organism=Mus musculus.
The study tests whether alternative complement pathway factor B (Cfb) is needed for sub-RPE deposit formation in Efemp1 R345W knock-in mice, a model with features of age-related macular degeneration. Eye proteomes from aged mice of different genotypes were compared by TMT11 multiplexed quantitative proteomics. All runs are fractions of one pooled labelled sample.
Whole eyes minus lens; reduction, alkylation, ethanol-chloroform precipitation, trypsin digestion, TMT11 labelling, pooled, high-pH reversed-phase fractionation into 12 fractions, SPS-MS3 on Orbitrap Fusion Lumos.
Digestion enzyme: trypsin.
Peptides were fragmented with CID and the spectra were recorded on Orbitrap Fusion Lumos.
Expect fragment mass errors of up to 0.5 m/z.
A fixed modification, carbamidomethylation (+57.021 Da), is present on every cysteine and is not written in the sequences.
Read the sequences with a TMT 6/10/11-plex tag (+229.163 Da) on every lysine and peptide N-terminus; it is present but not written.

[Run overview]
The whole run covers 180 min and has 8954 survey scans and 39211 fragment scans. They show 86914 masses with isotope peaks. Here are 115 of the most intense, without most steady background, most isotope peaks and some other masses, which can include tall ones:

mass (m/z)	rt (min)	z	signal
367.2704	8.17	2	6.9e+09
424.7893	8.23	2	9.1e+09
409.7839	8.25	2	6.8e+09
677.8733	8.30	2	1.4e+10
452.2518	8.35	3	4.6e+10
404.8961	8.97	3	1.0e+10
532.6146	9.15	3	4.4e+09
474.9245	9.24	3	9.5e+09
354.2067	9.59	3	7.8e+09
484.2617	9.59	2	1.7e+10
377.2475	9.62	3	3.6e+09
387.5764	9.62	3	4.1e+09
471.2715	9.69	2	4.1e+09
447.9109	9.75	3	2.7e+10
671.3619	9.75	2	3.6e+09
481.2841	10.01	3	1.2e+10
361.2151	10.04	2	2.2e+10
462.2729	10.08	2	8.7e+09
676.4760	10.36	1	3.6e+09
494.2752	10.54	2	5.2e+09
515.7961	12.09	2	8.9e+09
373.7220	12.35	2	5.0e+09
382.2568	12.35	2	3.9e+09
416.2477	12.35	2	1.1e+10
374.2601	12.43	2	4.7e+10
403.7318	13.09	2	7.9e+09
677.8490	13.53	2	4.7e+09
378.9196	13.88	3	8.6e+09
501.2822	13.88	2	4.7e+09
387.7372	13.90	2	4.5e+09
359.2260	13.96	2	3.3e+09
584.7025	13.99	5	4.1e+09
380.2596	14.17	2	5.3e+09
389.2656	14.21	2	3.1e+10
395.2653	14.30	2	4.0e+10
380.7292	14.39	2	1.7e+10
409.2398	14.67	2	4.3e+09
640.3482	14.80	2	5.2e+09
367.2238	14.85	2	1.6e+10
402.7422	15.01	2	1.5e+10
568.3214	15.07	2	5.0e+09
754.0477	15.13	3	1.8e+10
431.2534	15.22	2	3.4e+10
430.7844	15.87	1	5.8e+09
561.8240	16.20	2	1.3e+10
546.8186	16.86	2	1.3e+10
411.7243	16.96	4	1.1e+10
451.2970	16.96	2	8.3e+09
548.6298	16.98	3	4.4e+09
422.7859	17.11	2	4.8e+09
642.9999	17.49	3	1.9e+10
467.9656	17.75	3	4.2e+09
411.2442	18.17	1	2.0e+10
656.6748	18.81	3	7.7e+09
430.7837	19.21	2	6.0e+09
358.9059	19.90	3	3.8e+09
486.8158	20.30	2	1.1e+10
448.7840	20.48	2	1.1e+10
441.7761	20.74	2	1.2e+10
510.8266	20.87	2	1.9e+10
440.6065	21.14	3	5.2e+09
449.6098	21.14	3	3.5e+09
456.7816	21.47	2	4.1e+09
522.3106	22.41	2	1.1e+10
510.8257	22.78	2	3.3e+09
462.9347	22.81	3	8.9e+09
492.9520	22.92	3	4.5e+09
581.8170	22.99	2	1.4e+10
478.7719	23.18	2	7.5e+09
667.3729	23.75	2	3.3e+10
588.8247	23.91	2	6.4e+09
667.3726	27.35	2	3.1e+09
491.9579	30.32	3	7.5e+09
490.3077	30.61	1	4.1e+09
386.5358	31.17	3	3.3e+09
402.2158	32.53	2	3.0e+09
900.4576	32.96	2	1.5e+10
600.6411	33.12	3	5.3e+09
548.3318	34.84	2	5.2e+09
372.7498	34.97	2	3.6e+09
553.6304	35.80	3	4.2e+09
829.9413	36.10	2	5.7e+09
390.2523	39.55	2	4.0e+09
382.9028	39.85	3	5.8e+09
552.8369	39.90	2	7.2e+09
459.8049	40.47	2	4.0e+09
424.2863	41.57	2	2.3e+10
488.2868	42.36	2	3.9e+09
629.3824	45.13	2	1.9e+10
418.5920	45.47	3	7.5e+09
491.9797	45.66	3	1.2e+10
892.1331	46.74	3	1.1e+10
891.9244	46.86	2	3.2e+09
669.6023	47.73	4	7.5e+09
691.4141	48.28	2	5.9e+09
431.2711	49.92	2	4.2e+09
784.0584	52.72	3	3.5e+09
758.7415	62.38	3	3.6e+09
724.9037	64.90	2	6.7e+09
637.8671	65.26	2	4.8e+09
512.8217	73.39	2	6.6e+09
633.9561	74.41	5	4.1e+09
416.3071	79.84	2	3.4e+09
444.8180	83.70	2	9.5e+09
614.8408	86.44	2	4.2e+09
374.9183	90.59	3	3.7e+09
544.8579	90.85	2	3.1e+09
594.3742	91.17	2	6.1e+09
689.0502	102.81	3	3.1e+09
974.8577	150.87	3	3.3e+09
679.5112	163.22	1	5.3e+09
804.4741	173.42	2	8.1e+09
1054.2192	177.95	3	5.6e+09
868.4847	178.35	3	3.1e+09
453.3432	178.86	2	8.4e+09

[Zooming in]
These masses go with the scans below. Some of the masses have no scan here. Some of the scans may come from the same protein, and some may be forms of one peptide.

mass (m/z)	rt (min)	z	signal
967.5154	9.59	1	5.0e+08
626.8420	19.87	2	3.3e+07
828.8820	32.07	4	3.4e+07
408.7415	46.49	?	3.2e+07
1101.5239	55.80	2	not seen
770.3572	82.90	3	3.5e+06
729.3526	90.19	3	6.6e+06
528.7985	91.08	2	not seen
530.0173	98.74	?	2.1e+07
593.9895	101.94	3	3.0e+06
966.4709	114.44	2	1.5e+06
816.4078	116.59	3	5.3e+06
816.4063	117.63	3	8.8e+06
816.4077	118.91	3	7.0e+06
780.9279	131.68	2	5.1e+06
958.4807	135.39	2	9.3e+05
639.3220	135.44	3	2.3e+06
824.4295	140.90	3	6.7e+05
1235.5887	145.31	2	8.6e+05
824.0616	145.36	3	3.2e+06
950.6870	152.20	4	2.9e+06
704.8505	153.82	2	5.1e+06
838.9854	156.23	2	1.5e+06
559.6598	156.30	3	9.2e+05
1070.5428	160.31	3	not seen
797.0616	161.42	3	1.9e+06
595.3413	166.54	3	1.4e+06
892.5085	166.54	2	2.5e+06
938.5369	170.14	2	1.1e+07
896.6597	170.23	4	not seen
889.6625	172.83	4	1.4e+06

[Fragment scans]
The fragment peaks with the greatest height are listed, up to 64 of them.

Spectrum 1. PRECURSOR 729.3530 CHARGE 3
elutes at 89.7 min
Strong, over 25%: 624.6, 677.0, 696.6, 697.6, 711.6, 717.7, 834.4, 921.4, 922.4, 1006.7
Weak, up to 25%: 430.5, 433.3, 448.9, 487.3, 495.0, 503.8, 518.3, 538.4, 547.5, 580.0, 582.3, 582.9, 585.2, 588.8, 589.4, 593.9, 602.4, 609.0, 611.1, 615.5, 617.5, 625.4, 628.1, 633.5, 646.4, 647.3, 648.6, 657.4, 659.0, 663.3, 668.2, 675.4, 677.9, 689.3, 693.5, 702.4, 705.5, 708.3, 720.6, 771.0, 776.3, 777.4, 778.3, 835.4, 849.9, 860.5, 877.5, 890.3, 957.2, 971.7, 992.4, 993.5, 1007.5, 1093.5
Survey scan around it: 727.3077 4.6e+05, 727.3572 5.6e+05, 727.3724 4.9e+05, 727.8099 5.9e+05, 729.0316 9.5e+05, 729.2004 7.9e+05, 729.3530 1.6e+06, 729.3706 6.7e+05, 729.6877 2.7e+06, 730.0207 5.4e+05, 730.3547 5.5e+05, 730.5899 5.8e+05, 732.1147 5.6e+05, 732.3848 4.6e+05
First choice: SATLSSTESTASGMQDEVR
Assignment confidence: almost certain
Competing matches: n/a
Source protein: A-kinase anchor protein 12 (Akap12, Q9WTQ5)
Peaks accounted for: 518.3 = y4, 646.4 = y5, 777.4 = y6, 834.4 = y7, 921.4 = y8, 992.4 = y9, 1093.5 = y10, 849.9 = y16++, 602.4 = b4, 689.3 = b5, 776.3 = b6, 877.5 = b7, 633.5 = b11++, 677.0 = b12++, 705.5 = b13++, 771.0 = b14++, 957.2 = b17++, 624.6 = b11-H2O++, 696.6 = b13-H2O++, 1006.7 = b18++ or b8, 647.3 = y5 M+1, 778.3 = y6 M+1, 835.4 = y7 M+1, 922.4 = y8 M+1, 993.5 = y9 M+1

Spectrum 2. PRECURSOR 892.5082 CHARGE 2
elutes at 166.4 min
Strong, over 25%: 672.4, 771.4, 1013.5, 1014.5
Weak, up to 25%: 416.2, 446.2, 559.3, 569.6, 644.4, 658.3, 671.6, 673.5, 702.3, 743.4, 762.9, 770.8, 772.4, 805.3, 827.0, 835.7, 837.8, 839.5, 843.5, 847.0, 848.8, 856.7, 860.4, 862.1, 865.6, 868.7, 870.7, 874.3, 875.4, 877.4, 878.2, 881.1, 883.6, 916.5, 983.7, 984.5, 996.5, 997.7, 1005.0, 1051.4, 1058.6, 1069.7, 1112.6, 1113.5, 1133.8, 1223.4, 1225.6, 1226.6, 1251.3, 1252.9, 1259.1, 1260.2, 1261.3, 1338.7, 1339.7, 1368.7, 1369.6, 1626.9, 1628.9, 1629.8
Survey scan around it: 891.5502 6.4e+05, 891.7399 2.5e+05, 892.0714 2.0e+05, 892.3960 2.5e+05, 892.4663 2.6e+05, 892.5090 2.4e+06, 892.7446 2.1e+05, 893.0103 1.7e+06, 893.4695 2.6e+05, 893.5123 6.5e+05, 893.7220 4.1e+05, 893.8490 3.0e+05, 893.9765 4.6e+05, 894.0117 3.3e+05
First choice: SELLVPGSQLDLGAR
Assignment confidence: almost certain
Competing matches: n/a
Source protein: Processing of 1, ribonuclease P/MRP family, (S. cerevisiae) (Pop1, Q8K205)
Peaks accounted for: 416.2 = y4, 772.4 = y7, 916.5 = y9, 1013.5 = y10, 1112.6 = y11, 1225.6 = y12, 1338.7 = y13, 446.2 = b2, 559.3 = b3, 672.4 = b4, 771.4 = b5, 1368.7 = b11, 996.5 = y10-NH3, 743.4 = a5, 883.6 = precursor-H2O++, 673.5 = b4 M+1, 1014.5 = y10 M+1, 1113.5 = y11 M+1, 1226.6 = y12 M+1, 1339.7 = y13 M+1, 1369.6 = b11 M+1

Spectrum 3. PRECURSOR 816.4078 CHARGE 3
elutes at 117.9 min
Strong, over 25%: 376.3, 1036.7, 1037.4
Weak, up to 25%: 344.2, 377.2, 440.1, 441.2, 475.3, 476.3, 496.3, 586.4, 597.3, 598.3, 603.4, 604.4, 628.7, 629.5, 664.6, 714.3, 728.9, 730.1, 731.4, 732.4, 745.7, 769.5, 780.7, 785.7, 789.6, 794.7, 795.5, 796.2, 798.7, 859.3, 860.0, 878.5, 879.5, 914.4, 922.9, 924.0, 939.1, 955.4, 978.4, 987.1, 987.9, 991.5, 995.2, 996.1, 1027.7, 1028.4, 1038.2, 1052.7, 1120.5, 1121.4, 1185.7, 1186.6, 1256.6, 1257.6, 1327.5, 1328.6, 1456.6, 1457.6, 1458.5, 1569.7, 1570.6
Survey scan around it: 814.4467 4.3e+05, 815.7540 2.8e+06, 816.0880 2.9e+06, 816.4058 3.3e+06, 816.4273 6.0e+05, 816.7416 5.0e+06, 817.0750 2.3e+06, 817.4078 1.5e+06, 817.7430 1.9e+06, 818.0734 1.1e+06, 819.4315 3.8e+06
First choice: NPGVGN[Deamidated]GDDEAAELM[Oxidation]QQVK
Assignment confidence: highly likely
Competing matches: n/a
Source protein: Microtubule-associated protein RP/EB family member 1 (Mapre1, Q61166)
Peaks accounted for: 376.3 = y1, 475.3 = y2, 603.4 = y3, 731.4 = y4, 878.5 = y5, 440.1 = y5++, 991.5 = y6, 496.3 = y6++, 1120.5 = y7, 1052.7 = y18++, 344.2 = b1, 441.2 = b2, 597.3 = b4, 769.5 = b6, 1256.6 = b11, 628.7 = b11++, 1327.5 = b12, 664.6 = b12++, 1456.6 = b13, 728.9 = b13++, 1569.7 = b14, 785.7 = b14++, 922.9 = b16++, 987.1 = b17++, 1036.7 = b18++, 586.4 = y3-NH3, 377.2 = y1 M+1, 476.3 = y2 M+1, 598.3 = b4 M+1, 604.4 = y3 M+1, 732.4 = y4 M+1, 879.5 = y5 M+1, 1257.6 = b11 M+1, 1328.6 = b12 M+1, 1457.6 = b13 M+1, 1570.6 = b14 M+1

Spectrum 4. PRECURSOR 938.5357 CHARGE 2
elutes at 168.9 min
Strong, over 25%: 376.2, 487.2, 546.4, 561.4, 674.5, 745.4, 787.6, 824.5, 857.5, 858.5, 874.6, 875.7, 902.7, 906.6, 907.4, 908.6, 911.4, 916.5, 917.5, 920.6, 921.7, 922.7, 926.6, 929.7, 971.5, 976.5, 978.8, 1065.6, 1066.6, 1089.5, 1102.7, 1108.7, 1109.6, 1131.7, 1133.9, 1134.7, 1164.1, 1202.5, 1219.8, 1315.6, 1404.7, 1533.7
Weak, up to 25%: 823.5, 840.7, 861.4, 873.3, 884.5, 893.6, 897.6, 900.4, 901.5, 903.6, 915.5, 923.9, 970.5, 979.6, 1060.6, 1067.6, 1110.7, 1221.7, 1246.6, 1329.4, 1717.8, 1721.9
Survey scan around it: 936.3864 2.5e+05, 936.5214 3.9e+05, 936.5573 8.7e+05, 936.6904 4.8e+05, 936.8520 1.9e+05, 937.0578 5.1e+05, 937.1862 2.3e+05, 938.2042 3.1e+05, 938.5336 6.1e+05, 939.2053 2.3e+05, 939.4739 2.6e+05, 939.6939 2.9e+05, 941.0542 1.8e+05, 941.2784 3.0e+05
First choice: IESADACLILANK
Assignment confidence: almost certain
Competing matches: n/a
Source protein: Calcium-activated potassium channel subunit alpha-1 (Kcnma1, Q08460)
Peaks accounted for: 376.2 = y1, 561.4 = y3, 674.5 = y4, 787.6 = y5, 900.4 = y6, 1060.6 = y7, 1131.7 = y8, 1246.6 = y9, 1404.7 = y11, 1533.7 = y12, 745.4 = b5, 976.5 = b7, 1089.5 = b8, 1202.5 = b9, 1315.6 = b10, 929.7 = precursor-H2O++

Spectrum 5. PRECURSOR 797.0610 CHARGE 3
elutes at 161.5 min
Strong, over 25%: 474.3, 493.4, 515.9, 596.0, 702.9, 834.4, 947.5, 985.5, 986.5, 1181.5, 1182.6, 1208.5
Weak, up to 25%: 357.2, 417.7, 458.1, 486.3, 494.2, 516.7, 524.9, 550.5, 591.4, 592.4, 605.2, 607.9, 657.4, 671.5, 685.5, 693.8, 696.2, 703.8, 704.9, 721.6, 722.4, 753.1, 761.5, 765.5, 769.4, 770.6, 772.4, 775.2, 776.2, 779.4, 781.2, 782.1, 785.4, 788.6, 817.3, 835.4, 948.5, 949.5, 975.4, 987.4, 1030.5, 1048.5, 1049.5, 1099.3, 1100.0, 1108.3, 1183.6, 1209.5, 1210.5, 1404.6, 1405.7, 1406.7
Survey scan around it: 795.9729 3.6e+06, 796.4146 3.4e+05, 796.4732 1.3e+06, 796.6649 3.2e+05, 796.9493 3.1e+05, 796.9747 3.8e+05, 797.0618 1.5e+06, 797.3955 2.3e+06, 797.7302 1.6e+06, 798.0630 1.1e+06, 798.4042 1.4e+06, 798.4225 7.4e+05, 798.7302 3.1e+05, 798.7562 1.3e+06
First choice: EMCALITCPVPACGNPTIR
Assignment confidence: almost certain
Competing matches: n/a
Source protein: Cysteine-rich motor neuron 1 protein (Crim1, Q9JLL0)
Peaks accounted for: 486.3 = y4, 657.4 = y6, 817.3 = y7, 985.5 = y9, 493.4 = y9++, 1181.5 = y11, 591.4 = y11++, 671.5 = y12++, 834.4 = b5, 947.5 = b6, 474.3 = b6++, 1048.5 = b7, 1208.5 = b8, 1404.6 = b10, 702.9 = b10++, 769.4 = y14-H2O++, 1030.5 = b7-H2O, 693.8 = b10-H2O++, 835.4 = b5 M+1, 948.5 = b6 M+1, 986.5 = y9 M+1, 1049.5 = b7 M+1, 1182.6 = y11 M+1, 1209.5 = b8 M+1

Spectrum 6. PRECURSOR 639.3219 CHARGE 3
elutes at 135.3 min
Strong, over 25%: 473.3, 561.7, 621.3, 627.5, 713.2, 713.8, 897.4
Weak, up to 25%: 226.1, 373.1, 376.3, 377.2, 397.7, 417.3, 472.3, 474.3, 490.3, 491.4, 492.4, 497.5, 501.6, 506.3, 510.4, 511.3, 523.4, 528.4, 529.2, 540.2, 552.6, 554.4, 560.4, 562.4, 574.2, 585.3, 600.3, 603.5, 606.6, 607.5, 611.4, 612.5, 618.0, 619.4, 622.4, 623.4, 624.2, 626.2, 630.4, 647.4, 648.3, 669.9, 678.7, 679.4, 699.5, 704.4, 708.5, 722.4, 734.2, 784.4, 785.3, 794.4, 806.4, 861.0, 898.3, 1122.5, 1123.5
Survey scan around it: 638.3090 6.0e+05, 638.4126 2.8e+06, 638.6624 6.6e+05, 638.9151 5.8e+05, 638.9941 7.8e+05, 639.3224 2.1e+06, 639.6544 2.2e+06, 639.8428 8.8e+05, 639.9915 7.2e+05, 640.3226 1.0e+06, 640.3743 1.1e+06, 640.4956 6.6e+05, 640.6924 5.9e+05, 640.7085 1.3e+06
First choice: MEEDYPQFSSPK
Assignment confidence: almost certain
Competing matches: n/a
Source protein: Alpha-2-antiplasmin (Serpinf2, Q61247)
Peaks accounted for: 376.3 = y1, 473.3 = y2, 560.4 = y3, 647.4 = y4, 794.4 = y5, 397.7 = y5++, 510.4 = y7++, 713.8 = y10++, 490.3 = b2, 619.4 = b3, 734.2 = b4, 897.4 = b5, 1122.5 = b7, 561.7 = b7++, 678.7 = b9++, 722.4 = b10++, 630.4 = y4-NH3, 472.3 = b2-H2O, 669.9 = b9-H2O++, 377.2 = y1 M+1, 474.3 = y2 M+1, 648.3 = y4 M+1, 898.3 = b5 M+1, 1123.5 = b7 M+1

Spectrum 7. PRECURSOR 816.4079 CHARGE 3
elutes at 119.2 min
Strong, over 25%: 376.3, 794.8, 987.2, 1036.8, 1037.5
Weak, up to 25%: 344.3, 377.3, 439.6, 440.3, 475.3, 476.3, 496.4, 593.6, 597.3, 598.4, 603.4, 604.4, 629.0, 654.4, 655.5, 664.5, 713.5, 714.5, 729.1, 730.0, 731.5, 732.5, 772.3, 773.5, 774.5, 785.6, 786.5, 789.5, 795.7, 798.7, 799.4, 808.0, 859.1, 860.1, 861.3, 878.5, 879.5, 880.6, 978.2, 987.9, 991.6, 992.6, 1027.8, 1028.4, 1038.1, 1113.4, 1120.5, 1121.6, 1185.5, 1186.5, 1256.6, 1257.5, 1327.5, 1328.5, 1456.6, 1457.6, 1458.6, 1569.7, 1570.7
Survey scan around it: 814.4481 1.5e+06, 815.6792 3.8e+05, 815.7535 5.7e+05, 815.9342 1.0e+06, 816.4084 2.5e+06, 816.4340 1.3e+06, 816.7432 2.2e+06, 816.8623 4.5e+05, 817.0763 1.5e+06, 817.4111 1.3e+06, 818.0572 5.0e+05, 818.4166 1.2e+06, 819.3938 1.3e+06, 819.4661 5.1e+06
Same precursor as scan 3. Recurring here: that scan's y1, y2, y3, y4, y5, y6, y6++ and y7.
First choice: NPGVGN[Deamidated]GDDEAAELM[Oxidation]QQVK
Assignment confidence: more likely than not
Competing matches: n/a
Source protein: Microtubule-associated protein RP/EB family member 1 (Mapre1, Q61166), if the peptide is right
Peaks accounted for: 376.3 = y1, 475.3 = y2, 603.4 = y3, 731.5 = y4, 878.5 = y5, 991.6 = y6, 496.4 = y6++, 1120.5 = y7, 344.3 = b1, 597.3 = b4, 654.4 = b5, 1185.5 = b10, 1256.6 = b11, 629.0 = b11++, 1327.5 = b12, 664.5 = b12++, 1456.6 = b13, 729.1 = b13++, 1569.7 = b14, 785.6 = b14++, 859.1 = b15++, 987.2 = b17++, 1036.8 = b18++, 713.5 = y4-H2O, 714.5 = y4-NH3, 655.5 = b12-H2O++, 377.3 = y1 M+1, 476.3 = y2 M+1, 598.4 = b4 M+1, 604.4 = y3 M+1, 732.5 = y4 M+1, 879.5 = y5 M+1, 1257.5 = b11 M+1, 1328.5 = b12 M+1, 1457.6 = b13 M+1, 1570.7 = b14 M+1

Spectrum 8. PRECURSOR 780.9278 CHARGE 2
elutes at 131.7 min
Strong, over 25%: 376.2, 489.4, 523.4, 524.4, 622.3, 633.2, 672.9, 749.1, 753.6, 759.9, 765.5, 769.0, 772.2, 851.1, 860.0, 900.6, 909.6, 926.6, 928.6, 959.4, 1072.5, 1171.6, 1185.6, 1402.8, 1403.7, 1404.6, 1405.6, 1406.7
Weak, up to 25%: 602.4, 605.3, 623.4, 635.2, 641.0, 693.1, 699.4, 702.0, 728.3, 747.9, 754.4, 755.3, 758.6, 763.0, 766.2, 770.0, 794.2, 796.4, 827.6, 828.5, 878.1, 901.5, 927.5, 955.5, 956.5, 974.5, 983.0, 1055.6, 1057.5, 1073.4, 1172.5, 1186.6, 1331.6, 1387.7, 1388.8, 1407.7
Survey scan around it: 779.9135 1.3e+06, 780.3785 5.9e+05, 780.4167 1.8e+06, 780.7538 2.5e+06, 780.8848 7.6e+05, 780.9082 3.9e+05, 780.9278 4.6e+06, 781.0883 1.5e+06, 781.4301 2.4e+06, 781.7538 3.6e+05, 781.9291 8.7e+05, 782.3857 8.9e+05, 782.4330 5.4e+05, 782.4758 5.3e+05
First choice: CNEYYLLK
Assignment confidence: almost certain
Competing matches: n/a
Source protein: Coagulation factor XIII B chain (F13b, Q07968)
Peaks accounted for: 376.2 = y1, 489.4 = y2, 602.4 = y3, 765.5 = y4, 928.6 = y5, 1057.5 = y6, 1171.6 = y7, 633.2 = b3, 796.4 = b4, 959.4 = b5, 1072.5 = b6, 1185.6 = b7, 605.3 = a3, 772.2 = precursor-H2O++, 1073.4 = b6 M+1, 1172.5 = y7 M+1, 1186.6 = b7 M+1

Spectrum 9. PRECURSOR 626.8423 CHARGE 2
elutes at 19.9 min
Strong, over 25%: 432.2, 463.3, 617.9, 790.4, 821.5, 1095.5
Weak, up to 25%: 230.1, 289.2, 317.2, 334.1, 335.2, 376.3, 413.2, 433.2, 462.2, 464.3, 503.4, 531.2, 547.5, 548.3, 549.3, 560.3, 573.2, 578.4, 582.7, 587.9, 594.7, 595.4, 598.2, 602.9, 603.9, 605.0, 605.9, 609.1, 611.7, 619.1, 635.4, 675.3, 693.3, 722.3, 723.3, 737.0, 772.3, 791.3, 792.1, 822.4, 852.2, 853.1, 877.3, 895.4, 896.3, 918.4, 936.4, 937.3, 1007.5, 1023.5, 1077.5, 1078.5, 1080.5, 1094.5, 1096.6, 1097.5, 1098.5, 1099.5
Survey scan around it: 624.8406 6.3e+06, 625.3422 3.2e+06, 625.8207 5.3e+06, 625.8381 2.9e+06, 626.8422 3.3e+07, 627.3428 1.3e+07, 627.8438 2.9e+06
First choice: SDVSGDSK
Assignment confidence: almost certain
Competing matches: n/a
Source protein: p21-activated protein kinase-interacting protein 1 (Pak1ip1, Q9DCE5)
Peaks accounted for: 376.3 = y1, 463.3 = y2, 578.4 = y3, 635.4 = y4, 722.3 = y5, 821.5 = y6, 936.4 = y7, 317.2 = b1, 432.2 = b2, 531.2 = b3, 675.3 = b5, 790.4 = b6, 877.3 = b7, 560.3 = y3-H2O, 772.3 = b6-H2O, 289.2 = a1, 617.9 = precursor-H2O++, 433.2 = b2 M+1, 464.3 = y2 M+1, 723.3 = y5 M+1, 791.3 = b6 M+1, 822.4 = y6 M+1, 937.3 = y7 M+1

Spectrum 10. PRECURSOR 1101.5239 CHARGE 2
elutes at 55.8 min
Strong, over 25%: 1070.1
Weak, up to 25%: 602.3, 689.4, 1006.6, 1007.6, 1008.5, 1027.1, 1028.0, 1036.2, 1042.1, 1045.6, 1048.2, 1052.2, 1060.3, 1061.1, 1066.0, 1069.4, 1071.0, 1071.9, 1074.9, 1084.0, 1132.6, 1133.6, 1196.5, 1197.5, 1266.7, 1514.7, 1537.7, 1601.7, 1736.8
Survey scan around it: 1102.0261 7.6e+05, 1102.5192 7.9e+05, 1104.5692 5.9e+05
First choice: SATLSSTESTASGM[Oxidation]QDEVR
Assignment confidence: about even
Competing matches: n/a
Source protein: A-kinase anchor protein 12 (Akap12, Q9WTQ5), if the peptide is right
Peaks accounted for: no ion series assigned

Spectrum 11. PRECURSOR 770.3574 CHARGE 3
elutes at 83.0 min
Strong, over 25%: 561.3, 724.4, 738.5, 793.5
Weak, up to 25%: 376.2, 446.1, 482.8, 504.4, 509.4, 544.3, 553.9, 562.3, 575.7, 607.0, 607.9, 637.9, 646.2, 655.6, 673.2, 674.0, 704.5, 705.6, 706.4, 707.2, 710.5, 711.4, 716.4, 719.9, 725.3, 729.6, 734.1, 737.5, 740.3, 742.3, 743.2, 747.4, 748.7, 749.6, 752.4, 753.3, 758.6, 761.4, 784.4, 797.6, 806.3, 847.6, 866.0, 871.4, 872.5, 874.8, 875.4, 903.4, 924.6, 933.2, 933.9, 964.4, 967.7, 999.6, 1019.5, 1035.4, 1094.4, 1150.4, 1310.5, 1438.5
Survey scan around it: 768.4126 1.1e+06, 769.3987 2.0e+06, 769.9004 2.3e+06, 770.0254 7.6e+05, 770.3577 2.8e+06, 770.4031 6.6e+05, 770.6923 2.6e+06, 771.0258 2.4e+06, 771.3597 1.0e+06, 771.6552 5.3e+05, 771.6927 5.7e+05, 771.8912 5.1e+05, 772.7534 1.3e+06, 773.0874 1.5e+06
First choice: ATEDCGTADCQFYGQK
Assignment confidence: almost certain
Competing matches: n/a
Source protein: Zinc finger protein castor homolog 1 (Casz1, Q9CWL2)
Peaks accounted for: 376.2 = y1, 504.4 = y2, 561.3 = y3, 724.4 = y4, 871.4 = y5, 999.6 = y6, 637.9 = y8++, 673.2 = y9++, 752.4 = y11++, 646.2 = b4, 806.3 = b5, 964.4 = b7, 1035.4 = b8, 1150.4 = b9, 575.7 = b9++, 1310.5 = b10, 1438.5 = b11, 719.9 = b11++, 793.5 = b12++, 874.8 = b13++, 903.4 = b14++, 544.3 = y3-NH3, 706.4 = y4-H2O, 784.4 = b12-H2O++, 866.0 = b13-H2O++, 562.3 = y3 M+1, 707.2 = y4-H2O M+1, 725.3 = y4 M+1, 872.5 = y5 M+1

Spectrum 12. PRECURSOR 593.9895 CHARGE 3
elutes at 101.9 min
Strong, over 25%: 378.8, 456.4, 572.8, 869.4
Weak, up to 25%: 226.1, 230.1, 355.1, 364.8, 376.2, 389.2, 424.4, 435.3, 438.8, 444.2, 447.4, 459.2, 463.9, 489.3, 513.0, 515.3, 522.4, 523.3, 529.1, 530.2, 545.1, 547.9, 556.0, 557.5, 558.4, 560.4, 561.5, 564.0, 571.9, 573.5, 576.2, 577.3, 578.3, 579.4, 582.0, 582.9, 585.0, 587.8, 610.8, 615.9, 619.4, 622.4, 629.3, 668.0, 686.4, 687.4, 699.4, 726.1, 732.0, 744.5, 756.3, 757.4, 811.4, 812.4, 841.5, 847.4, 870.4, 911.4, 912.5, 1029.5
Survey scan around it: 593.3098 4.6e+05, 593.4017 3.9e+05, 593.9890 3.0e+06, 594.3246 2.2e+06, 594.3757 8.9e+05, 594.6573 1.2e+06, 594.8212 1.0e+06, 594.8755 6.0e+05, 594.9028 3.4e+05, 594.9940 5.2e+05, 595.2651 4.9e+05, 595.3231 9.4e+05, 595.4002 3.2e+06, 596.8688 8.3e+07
First choice: EYPHLPQYM[Oxidation]K
Assignment confidence: highly likely
Competing matches: n/a
Source protein: Collagen alpha-1(VIII) chain (Col8a1, Q00780)
Peaks accounted for: 376.2 = y1, 523.3 = y2, 686.4 = y3, 911.4 = y5, 456.4 = y5++, 513.0 = y6++, 522.4 = b2, 619.4 = b3, 756.3 = b4, 378.8 = b4++, 869.4 = b5, 435.3 = b5++, 547.9 = b7++, 629.3 = b8++, 572.8 = y7-NH3++ or y7-H2O++, 687.4 = y3 M+1, 757.4 = b4 M+1, 870.4 = b5 M+1, 912.5 = y5 M+1

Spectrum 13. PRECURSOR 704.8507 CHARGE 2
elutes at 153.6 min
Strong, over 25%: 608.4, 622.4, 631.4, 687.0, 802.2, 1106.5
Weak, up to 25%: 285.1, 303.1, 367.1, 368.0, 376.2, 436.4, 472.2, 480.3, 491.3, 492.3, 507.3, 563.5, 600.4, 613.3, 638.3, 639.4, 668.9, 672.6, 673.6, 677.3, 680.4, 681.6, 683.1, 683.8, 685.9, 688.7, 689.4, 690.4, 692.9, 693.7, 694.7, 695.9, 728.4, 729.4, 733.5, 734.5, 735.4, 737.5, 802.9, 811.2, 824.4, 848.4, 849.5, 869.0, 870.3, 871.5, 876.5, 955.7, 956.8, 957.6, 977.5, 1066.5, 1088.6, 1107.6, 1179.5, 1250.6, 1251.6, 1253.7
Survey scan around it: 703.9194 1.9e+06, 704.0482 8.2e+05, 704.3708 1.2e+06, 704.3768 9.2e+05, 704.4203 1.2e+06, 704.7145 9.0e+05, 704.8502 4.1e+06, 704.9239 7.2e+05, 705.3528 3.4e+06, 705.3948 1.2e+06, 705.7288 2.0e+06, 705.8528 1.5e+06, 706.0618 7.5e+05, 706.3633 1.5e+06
First choice: LEQEFTEHF
Assignment confidence: almost certain
Competing matches: n/a
Source protein: Disks large homolog 1 (Dlg1, Q811D0)
Peaks accounted for: 303.1 = y2, 680.4 = y5, 1066.5 = y8, 472.2 = b2, 600.4 = b3, 729.4 = b4, 876.5 = b5, 977.5 = b6, 1106.5 = b7, 622.4 = b8++, 285.1 = y2-H2O, 1088.6 = b7-H2O, 848.4 = a5, 695.9 = precursor-H2O++, 1107.6 = b7 M+1

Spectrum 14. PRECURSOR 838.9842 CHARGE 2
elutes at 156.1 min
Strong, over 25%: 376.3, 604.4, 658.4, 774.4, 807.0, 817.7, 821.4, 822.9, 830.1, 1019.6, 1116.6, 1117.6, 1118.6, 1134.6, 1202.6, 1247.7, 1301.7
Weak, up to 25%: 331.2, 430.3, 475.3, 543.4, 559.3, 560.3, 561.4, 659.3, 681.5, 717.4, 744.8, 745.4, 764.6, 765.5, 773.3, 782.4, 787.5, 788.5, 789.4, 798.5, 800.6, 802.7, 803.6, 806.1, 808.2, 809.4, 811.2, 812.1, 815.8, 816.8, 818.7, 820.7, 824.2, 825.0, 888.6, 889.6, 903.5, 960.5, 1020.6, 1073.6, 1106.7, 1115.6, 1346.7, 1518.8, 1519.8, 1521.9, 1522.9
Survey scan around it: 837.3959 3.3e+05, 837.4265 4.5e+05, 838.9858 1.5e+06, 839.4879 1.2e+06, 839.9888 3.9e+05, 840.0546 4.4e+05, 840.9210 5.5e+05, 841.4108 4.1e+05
First choice: TVIDMNGIEVK
Assignment confidence: almost certain
Competing matches: n/a
Source protein: Breakpoint cluster region protein (Bcr, Q6PAJ1)
Peaks accounted for: 376.3 = y1, 475.3 = y2, 604.4 = y3, 717.4 = y4, 774.4 = y5, 888.6 = y6, 1019.6 = y7, 1134.6 = y8, 1247.7 = y9, 1346.7 = y10, 331.2 = b1, 430.3 = b2, 543.4 = b3, 658.4 = b4, 789.4 = b5, 903.5 = b6, 960.5 = b7, 1073.6 = b8, 1202.6 = b9, 1301.7 = b10, 830.1 = precursor-H2O++, 659.3 = b4 M+1, 889.6 = y6 M+1, 1020.6 = y7 M+1

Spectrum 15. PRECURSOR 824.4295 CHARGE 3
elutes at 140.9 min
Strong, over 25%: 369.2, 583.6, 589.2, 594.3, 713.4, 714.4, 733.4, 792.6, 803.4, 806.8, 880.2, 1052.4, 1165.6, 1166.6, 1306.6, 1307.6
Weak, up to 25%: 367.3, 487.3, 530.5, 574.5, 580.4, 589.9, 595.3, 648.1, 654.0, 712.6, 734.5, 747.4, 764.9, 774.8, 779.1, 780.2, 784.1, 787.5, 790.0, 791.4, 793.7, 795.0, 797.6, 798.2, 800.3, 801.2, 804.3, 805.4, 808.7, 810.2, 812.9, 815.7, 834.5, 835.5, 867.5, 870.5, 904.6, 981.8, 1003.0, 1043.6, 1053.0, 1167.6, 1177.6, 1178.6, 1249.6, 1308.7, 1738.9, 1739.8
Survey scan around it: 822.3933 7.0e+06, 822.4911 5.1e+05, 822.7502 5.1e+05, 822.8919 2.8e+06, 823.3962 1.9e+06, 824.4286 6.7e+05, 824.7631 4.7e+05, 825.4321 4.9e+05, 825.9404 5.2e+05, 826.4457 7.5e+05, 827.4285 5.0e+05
First choice: QEPEPGPNVEPSFTPPAVPPR
Assignment confidence: almost certain
Competing matches: n/a
Source protein: Microtubule-associated protein 1A (Map1a, Q9QYR6)
Peaks accounted for: 369.2 = y3, 733.4 = y7, 367.3 = y7++, 834.5 = y8, 1165.6 = y11, 583.6 = y11++, 648.1 = y12++, 803.4 = y15++, 880.2 = y17++, 487.3 = b2, 713.4 = b4, 867.5 = b6, 1177.6 = b9, 1306.6 = b10, 654.0 = b10++, 1738.9 = b14, 1052.4 = b18++, 574.5 = y11-H2O++, 810.2 = b5 or b13-H2O++, 714.4 = b4 M+1, 734.5 = y7 M+1, 835.5 = y8 M+1, 1166.6 = y11 M+1, 1307.6 = b10 M+1

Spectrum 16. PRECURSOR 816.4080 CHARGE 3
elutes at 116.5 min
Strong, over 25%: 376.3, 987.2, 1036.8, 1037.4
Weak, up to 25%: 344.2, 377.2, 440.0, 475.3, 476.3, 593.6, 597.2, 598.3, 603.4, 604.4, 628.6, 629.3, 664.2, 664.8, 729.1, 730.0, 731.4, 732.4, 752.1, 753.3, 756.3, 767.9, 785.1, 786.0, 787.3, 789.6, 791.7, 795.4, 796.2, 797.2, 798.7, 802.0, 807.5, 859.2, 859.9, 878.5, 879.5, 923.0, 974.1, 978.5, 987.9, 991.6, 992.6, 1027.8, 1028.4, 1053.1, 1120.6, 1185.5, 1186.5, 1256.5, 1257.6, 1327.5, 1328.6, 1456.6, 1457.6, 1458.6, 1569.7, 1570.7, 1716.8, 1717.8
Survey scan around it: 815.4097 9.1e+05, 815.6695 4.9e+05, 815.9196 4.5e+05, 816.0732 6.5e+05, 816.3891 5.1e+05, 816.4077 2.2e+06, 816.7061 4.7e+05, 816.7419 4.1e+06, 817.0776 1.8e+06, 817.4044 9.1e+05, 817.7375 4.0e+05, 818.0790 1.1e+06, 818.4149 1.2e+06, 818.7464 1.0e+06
Same precursor as scan 3. Shared peaks include that scan's b18++, y1, y2, y3, y4, y5, y6 and y7.
First choice: NPGVGN[Deamidated]GDDEAAELM[Oxidation]QQVK
Assignment confidence: highly likely
Competing matches: N[Deamidated]PGVGNGDDEAAELM[Oxidation]QQVK, less likely
Source protein: Microtubule-associated protein RP/EB family member 1 (Mapre1, Q61166)
Peaks accounted for (first sequence): 376.3 = y1, 475.3 = y2, 603.4 = y3, 731.4 = y4, 878.5 = y5, 991.6 = y6, 1120.6 = y7, 344.2 = b1, 597.2 = b4, 1185.5 = b10, 1256.5 = b11, 1327.5 = b12, 664.2 = b12++, 1456.6 = b13, 729.1 = b13++, 1569.7 = b14, 785.1 = b14++, 1716.8 = b15, 923.0 = b16++, 987.2 = b17++, 1036.8 = b18++, 377.2 = y1 M+1, 476.3 = y2 M+1, 598.3 = b4 M+1, 604.4 = y3 M+1, 732.4 = y4 M+1, 992.6 = y6 M+1, 1186.5 = b10 M+1, 1328.6 = b12 M+1, 1457.6 = b13 M+1, 1717.8 = b15 M+1

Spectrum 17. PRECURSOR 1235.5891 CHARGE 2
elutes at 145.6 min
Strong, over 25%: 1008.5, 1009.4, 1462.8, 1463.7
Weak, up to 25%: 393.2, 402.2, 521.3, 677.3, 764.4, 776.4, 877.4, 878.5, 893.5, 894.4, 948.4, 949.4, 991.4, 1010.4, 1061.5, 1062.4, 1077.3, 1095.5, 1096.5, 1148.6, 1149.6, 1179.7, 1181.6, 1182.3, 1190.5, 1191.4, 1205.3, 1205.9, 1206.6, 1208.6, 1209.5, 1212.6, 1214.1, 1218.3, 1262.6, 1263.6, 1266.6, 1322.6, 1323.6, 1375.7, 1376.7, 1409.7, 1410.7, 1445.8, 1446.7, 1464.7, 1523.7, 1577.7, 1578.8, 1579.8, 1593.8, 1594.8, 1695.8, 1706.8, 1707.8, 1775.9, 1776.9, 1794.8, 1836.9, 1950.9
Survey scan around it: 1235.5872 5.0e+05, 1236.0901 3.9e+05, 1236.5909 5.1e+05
First choice: YQNEEDSLGGSLATVCDINR
Assignment confidence: almost certain
Competing matches: n/a
Source protein: 2-methoxy-6-polyprenyl-1,4-benzoquinol methylase, mitochondrial (Coq5, Q9CXI0)
Peaks accounted for: 402.2 = y3, 677.3 = y5, 776.4 = y6, 877.4 = y7, 948.4 = y8, 1061.5 = y9, 1148.6 = y10, 1262.6 = y12, 1375.7 = y13, 1462.8 = y14, 1577.7 = y15, 1706.8 = y16, 393.2 = b1, 521.3 = b2, 764.4 = b4, 893.5 = b5, 1008.5 = b6, 1095.5 = b7, 1208.6 = b8, 1322.6 = b10, 1409.7 = b11, 1593.8 = b13, 1445.8 = y14-NH3, 991.4 = b6-NH3, 1190.5 = b8-H2O, 1775.9 = b15-H2O, 878.5 = y7 M+1, 894.4 = b5 M+1, 1009.4 = b6 M+1, 1096.5 = b7 M+1, 1191.4 = b8-H2O M+1, 1209.5 = b8 M+1, 1323.6 = b10 M+1, 1410.7 = b11 M+1, 1446.7 = y14-NH3 M+1, 1578.8 = y15 M+1

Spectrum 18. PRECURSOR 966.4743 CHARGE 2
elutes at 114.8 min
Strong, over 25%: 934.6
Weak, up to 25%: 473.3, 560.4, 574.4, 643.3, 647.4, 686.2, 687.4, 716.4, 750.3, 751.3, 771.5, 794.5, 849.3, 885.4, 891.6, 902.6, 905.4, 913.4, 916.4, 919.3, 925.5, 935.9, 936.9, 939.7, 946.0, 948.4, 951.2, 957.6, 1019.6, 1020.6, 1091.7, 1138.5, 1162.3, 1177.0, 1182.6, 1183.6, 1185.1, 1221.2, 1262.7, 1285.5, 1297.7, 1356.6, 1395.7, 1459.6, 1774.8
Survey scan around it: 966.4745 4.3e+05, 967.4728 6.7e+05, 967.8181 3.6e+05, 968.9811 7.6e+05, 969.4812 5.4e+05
Relative to scan 6, this peptide measures about 15.99 Da heavier. The peaks in common include that scan's y2, y3 and y4. Moved by the same mass: scan 6's b4 to 750.3, b5 to 913.4, b7 to 1138.5.
First choice: M[Oxidation]EEDYPQFSSPK
Assignment confidence: almost certain
Competing matches: n/a
Source protein: Alpha-2-antiplasmin (Serpinf2, Q61247)
Peaks accounted for: 473.3 = y2, 560.4 = y3, 647.4 = y4, 1019.6 = y7, 1182.6 = y8, 750.3 = b4, 913.4 = b5, 1138.5 = b7, 1285.5 = b8, 1459.6 = b10, 751.3 = b4 M+1, 1020.6 = y7 M+1, 1183.6 = y8 M+1

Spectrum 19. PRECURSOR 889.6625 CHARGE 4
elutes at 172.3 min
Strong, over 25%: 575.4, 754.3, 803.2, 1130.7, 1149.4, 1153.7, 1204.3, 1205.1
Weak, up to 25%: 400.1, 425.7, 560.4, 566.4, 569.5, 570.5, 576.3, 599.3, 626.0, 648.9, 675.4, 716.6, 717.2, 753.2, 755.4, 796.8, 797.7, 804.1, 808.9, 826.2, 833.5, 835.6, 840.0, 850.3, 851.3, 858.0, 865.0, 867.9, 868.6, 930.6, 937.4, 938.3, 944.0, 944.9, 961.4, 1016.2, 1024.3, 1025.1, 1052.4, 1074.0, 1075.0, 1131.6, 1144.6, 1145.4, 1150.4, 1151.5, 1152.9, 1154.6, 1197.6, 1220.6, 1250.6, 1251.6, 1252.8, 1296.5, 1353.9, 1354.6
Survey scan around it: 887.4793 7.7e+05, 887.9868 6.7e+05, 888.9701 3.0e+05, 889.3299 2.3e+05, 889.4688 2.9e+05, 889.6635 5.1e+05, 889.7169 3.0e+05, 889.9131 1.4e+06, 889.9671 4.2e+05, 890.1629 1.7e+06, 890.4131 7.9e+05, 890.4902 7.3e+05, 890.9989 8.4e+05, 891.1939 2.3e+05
First choice: EAEEEFW[Trp->Kynurenin]QNQHPQPYIFPDSPGGTSFER
Assignment confidence: less likely
Competing matches: n/a
Source protein: NADH dehydrogenase [ubiquinone] 1 beta subcomplex subunit 9 (Ndufb9, Q9CQJ8), if the peptide is right
Peaks accounted for: 850.3 = y8, 425.7 = y8++, 937.4 = y9, 1052.4 = y10, 1149.4 = y11, 575.4 = y11++, 648.9 = y12++, 835.6 = y15++, 944.0 = b13++, 1074.0 = b15++, 1130.7 = b16++, 1204.3 = b17++, 1353.9 = b20++, 851.3 = y8 M+1, 1150.4 = y11 M+1

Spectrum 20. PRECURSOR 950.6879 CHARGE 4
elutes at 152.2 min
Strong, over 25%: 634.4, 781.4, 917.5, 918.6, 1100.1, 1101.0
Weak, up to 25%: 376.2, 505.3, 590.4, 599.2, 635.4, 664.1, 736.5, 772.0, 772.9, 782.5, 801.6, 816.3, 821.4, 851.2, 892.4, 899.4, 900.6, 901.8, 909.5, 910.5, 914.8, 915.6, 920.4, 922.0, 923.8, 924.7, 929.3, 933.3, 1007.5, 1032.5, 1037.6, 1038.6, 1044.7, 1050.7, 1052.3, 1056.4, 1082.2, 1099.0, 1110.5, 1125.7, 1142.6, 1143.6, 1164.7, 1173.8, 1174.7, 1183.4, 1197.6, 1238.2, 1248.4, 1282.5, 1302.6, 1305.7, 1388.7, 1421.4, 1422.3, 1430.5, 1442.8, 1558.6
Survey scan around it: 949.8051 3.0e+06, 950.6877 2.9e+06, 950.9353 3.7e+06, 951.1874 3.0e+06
First choice: ELDQTTPQYM[Oxidation]ENM[Oxidation]EQVFEQCQQFEEK
Assignment confidence: almost certain
Competing matches: n/a
Source protein: Protein kinase C and casein kinase substrate in neurons protein 2 (Pacsin2, Q9WVE8)
Peaks accounted for: 376.2 = y1, 505.3 = y2, 634.4 = y3, 781.4 = y4, 909.5 = y5, 1037.6 = y6, 1197.6 = y7, 801.6 = y10++, 851.2 = y11++, 1110.5 = y15++, 1248.4 = y17++, 816.3 = b5, 917.5 = b6, 1142.6 = b8, 1305.7 = b9, 922.0 = b13++, 1050.7 = b15++, 1100.1 = b16++, 1173.8 = b17++, 1238.2 = b18++, 1302.6 = b19++, 892.4 = y5-NH3, 1164.7 = b17-H2O++, 635.4 = y3 M+1, 782.5 = y4 M+1, 910.5 = y5 M+1, 918.6 = b6 M+1, 1038.6 = y6 M+1, 1143.6 = b8 M+1

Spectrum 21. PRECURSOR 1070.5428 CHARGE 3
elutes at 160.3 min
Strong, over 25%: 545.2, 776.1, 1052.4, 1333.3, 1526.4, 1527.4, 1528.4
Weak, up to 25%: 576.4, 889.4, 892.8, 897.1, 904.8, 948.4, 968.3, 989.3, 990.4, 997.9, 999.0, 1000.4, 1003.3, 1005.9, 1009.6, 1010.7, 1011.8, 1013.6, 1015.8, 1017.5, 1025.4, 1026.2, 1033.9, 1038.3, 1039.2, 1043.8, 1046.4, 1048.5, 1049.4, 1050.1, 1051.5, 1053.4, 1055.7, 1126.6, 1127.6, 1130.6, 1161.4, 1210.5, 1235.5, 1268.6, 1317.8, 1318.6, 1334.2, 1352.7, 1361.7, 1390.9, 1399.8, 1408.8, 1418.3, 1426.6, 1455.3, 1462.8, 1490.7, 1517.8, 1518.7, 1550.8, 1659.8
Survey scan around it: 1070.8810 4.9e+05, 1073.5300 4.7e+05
First choice: AEDSGAEQLASEIEPSREESW[Trp->Kynurenin]VSIK
Assignment confidence: less likely
Competing matches: n/a
Source protein: A-kinase anchor protein 12 (Akap12, Q9WTQ5), if the peptide is right
Peaks accounted for: 576.4 = y3, 1210.5 = y8, 1550.8 = y11, 776.1 = y11++, 897.1 = y13++, 1161.4 = y18++, 1333.3 = y22++, 1390.9 = y23++, 1455.3 = y24++, 545.2 = b3, 889.4 = b7, 1017.5 = b8, 1130.6 = b9, 1659.8 = b14, 1317.8 = b22++, 1408.8 = b24-H2O++, 1000.4 = b17++ or b8-NH3

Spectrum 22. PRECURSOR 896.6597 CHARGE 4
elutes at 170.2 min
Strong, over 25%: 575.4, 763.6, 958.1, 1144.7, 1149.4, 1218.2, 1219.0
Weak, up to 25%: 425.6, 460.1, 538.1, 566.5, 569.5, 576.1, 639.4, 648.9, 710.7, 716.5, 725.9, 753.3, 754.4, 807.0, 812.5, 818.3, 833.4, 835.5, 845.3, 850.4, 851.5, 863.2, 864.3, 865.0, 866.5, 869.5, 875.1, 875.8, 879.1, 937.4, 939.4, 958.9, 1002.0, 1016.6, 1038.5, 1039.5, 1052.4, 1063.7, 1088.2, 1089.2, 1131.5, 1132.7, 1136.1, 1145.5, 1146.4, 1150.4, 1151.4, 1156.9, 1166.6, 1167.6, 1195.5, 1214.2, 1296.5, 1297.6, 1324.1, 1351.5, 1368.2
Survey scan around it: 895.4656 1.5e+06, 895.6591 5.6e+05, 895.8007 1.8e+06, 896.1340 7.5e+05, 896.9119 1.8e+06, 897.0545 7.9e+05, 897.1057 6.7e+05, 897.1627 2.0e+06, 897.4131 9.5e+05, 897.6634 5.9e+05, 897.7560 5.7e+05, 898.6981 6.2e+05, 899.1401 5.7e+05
First choice: not identified

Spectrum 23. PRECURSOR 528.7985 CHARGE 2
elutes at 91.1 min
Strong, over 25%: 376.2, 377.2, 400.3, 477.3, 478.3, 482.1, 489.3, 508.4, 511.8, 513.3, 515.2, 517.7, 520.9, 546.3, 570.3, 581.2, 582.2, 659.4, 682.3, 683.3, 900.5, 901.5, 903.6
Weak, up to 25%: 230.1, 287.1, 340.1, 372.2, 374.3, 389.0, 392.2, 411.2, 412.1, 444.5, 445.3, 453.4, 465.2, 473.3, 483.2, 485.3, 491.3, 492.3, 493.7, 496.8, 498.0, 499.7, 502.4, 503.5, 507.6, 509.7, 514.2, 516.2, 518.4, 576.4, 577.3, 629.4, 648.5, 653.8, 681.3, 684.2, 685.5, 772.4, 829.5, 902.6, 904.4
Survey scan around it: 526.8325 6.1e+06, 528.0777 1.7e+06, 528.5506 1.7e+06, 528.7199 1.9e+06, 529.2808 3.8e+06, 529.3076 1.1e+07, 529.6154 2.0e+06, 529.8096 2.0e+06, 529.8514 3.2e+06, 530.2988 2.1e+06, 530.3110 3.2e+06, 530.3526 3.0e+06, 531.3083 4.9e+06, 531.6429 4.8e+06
First choice: unassigned

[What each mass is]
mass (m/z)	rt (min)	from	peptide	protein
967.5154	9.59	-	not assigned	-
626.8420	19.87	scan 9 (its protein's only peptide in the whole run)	SDVSGDSK	Pak1ip1 (rests on one peptide)
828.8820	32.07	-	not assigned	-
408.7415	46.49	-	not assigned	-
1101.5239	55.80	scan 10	SATLSSTESTASGM[Oxidation]QDEVR (uncertain)	Akap12, if the peptide is right
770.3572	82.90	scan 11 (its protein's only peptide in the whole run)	ATEDCGTADCQFYGQK	Casz1 (rests on one peptide)
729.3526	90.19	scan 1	SATLSSTESTASGMQDEVR	Akap12
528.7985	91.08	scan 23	not assigned	-
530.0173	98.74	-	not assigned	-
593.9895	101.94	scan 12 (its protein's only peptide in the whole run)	EYPHLPQYM[Oxidation]K	Col8a1 (rests on one peptide)
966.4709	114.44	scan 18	M[Oxidation]EEDYPQFSSPK	Serpinf2
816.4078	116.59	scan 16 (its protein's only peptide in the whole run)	NPGVGN[Deamidated]GDDEAAELM[Oxidation]QQVK (site uncertain)	Mapre1 (rests on one peptide)
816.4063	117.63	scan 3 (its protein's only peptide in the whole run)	NPGVGN[Deamidated]GDDEAAELM[Oxidation]QQVK	Mapre1 (rests on one peptide)
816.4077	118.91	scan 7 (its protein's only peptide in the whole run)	NPGVGN[Deamidated]GDDEAAELM[Oxidation]QQVK (uncertain)	Mapre1, if the peptide is right (rests on one peptide)
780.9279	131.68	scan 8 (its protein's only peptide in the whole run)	CNEYYLLK	F13b (rests on one peptide)
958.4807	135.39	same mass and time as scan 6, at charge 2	MEEDYPQFSSPK	Serpinf2
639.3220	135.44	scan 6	MEEDYPQFSSPK	Serpinf2
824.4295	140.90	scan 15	QEPEPGPNVEPSFTPPAVPPR	Map1a
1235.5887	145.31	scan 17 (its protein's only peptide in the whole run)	YQNEEDSLGGSLATVCDINR	Coq5 (rests on one peptide)
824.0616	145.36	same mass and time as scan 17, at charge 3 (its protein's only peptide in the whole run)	YQNEEDSLGGSLATVCDINR	Coq5 (rests on one peptide)
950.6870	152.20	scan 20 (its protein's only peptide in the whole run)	ELDQTTPQYM[Oxidation]ENM[Oxidation]EQVFEQCQQFEEK	Pacsin2 (rests on one peptide)
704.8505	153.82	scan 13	LEQEFTEHF	Dlg1
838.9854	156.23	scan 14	TVIDMNGIEVK	Bcr
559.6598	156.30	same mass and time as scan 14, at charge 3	TVIDMNGIEVK	Bcr
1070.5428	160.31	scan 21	AEDSGAEQLASEIEPSREESW[Trp->Kynurenin]VSIK (only a guess)	Akap12, if the peptide is right
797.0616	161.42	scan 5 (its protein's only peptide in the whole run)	EMCALITCPVPACGNPTIR	Crim1 (rests on one peptide)
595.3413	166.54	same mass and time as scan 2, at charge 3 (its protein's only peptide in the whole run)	SELLVPGSQLDLGAR	Pop1 (rests on one peptide)
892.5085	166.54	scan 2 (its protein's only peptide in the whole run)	SELLVPGSQLDLGAR	Pop1 (rests on one peptide)
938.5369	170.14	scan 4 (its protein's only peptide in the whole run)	IESADACLILANK	Kcnma1 (rests on one peptide)
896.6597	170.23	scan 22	not assigned	-
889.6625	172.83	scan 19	EAEEEFW[Trp->Kynurenin]QNQHPQPYIFPDSPGGTSFER (only a guess)	Ndufb9, if the peptide is right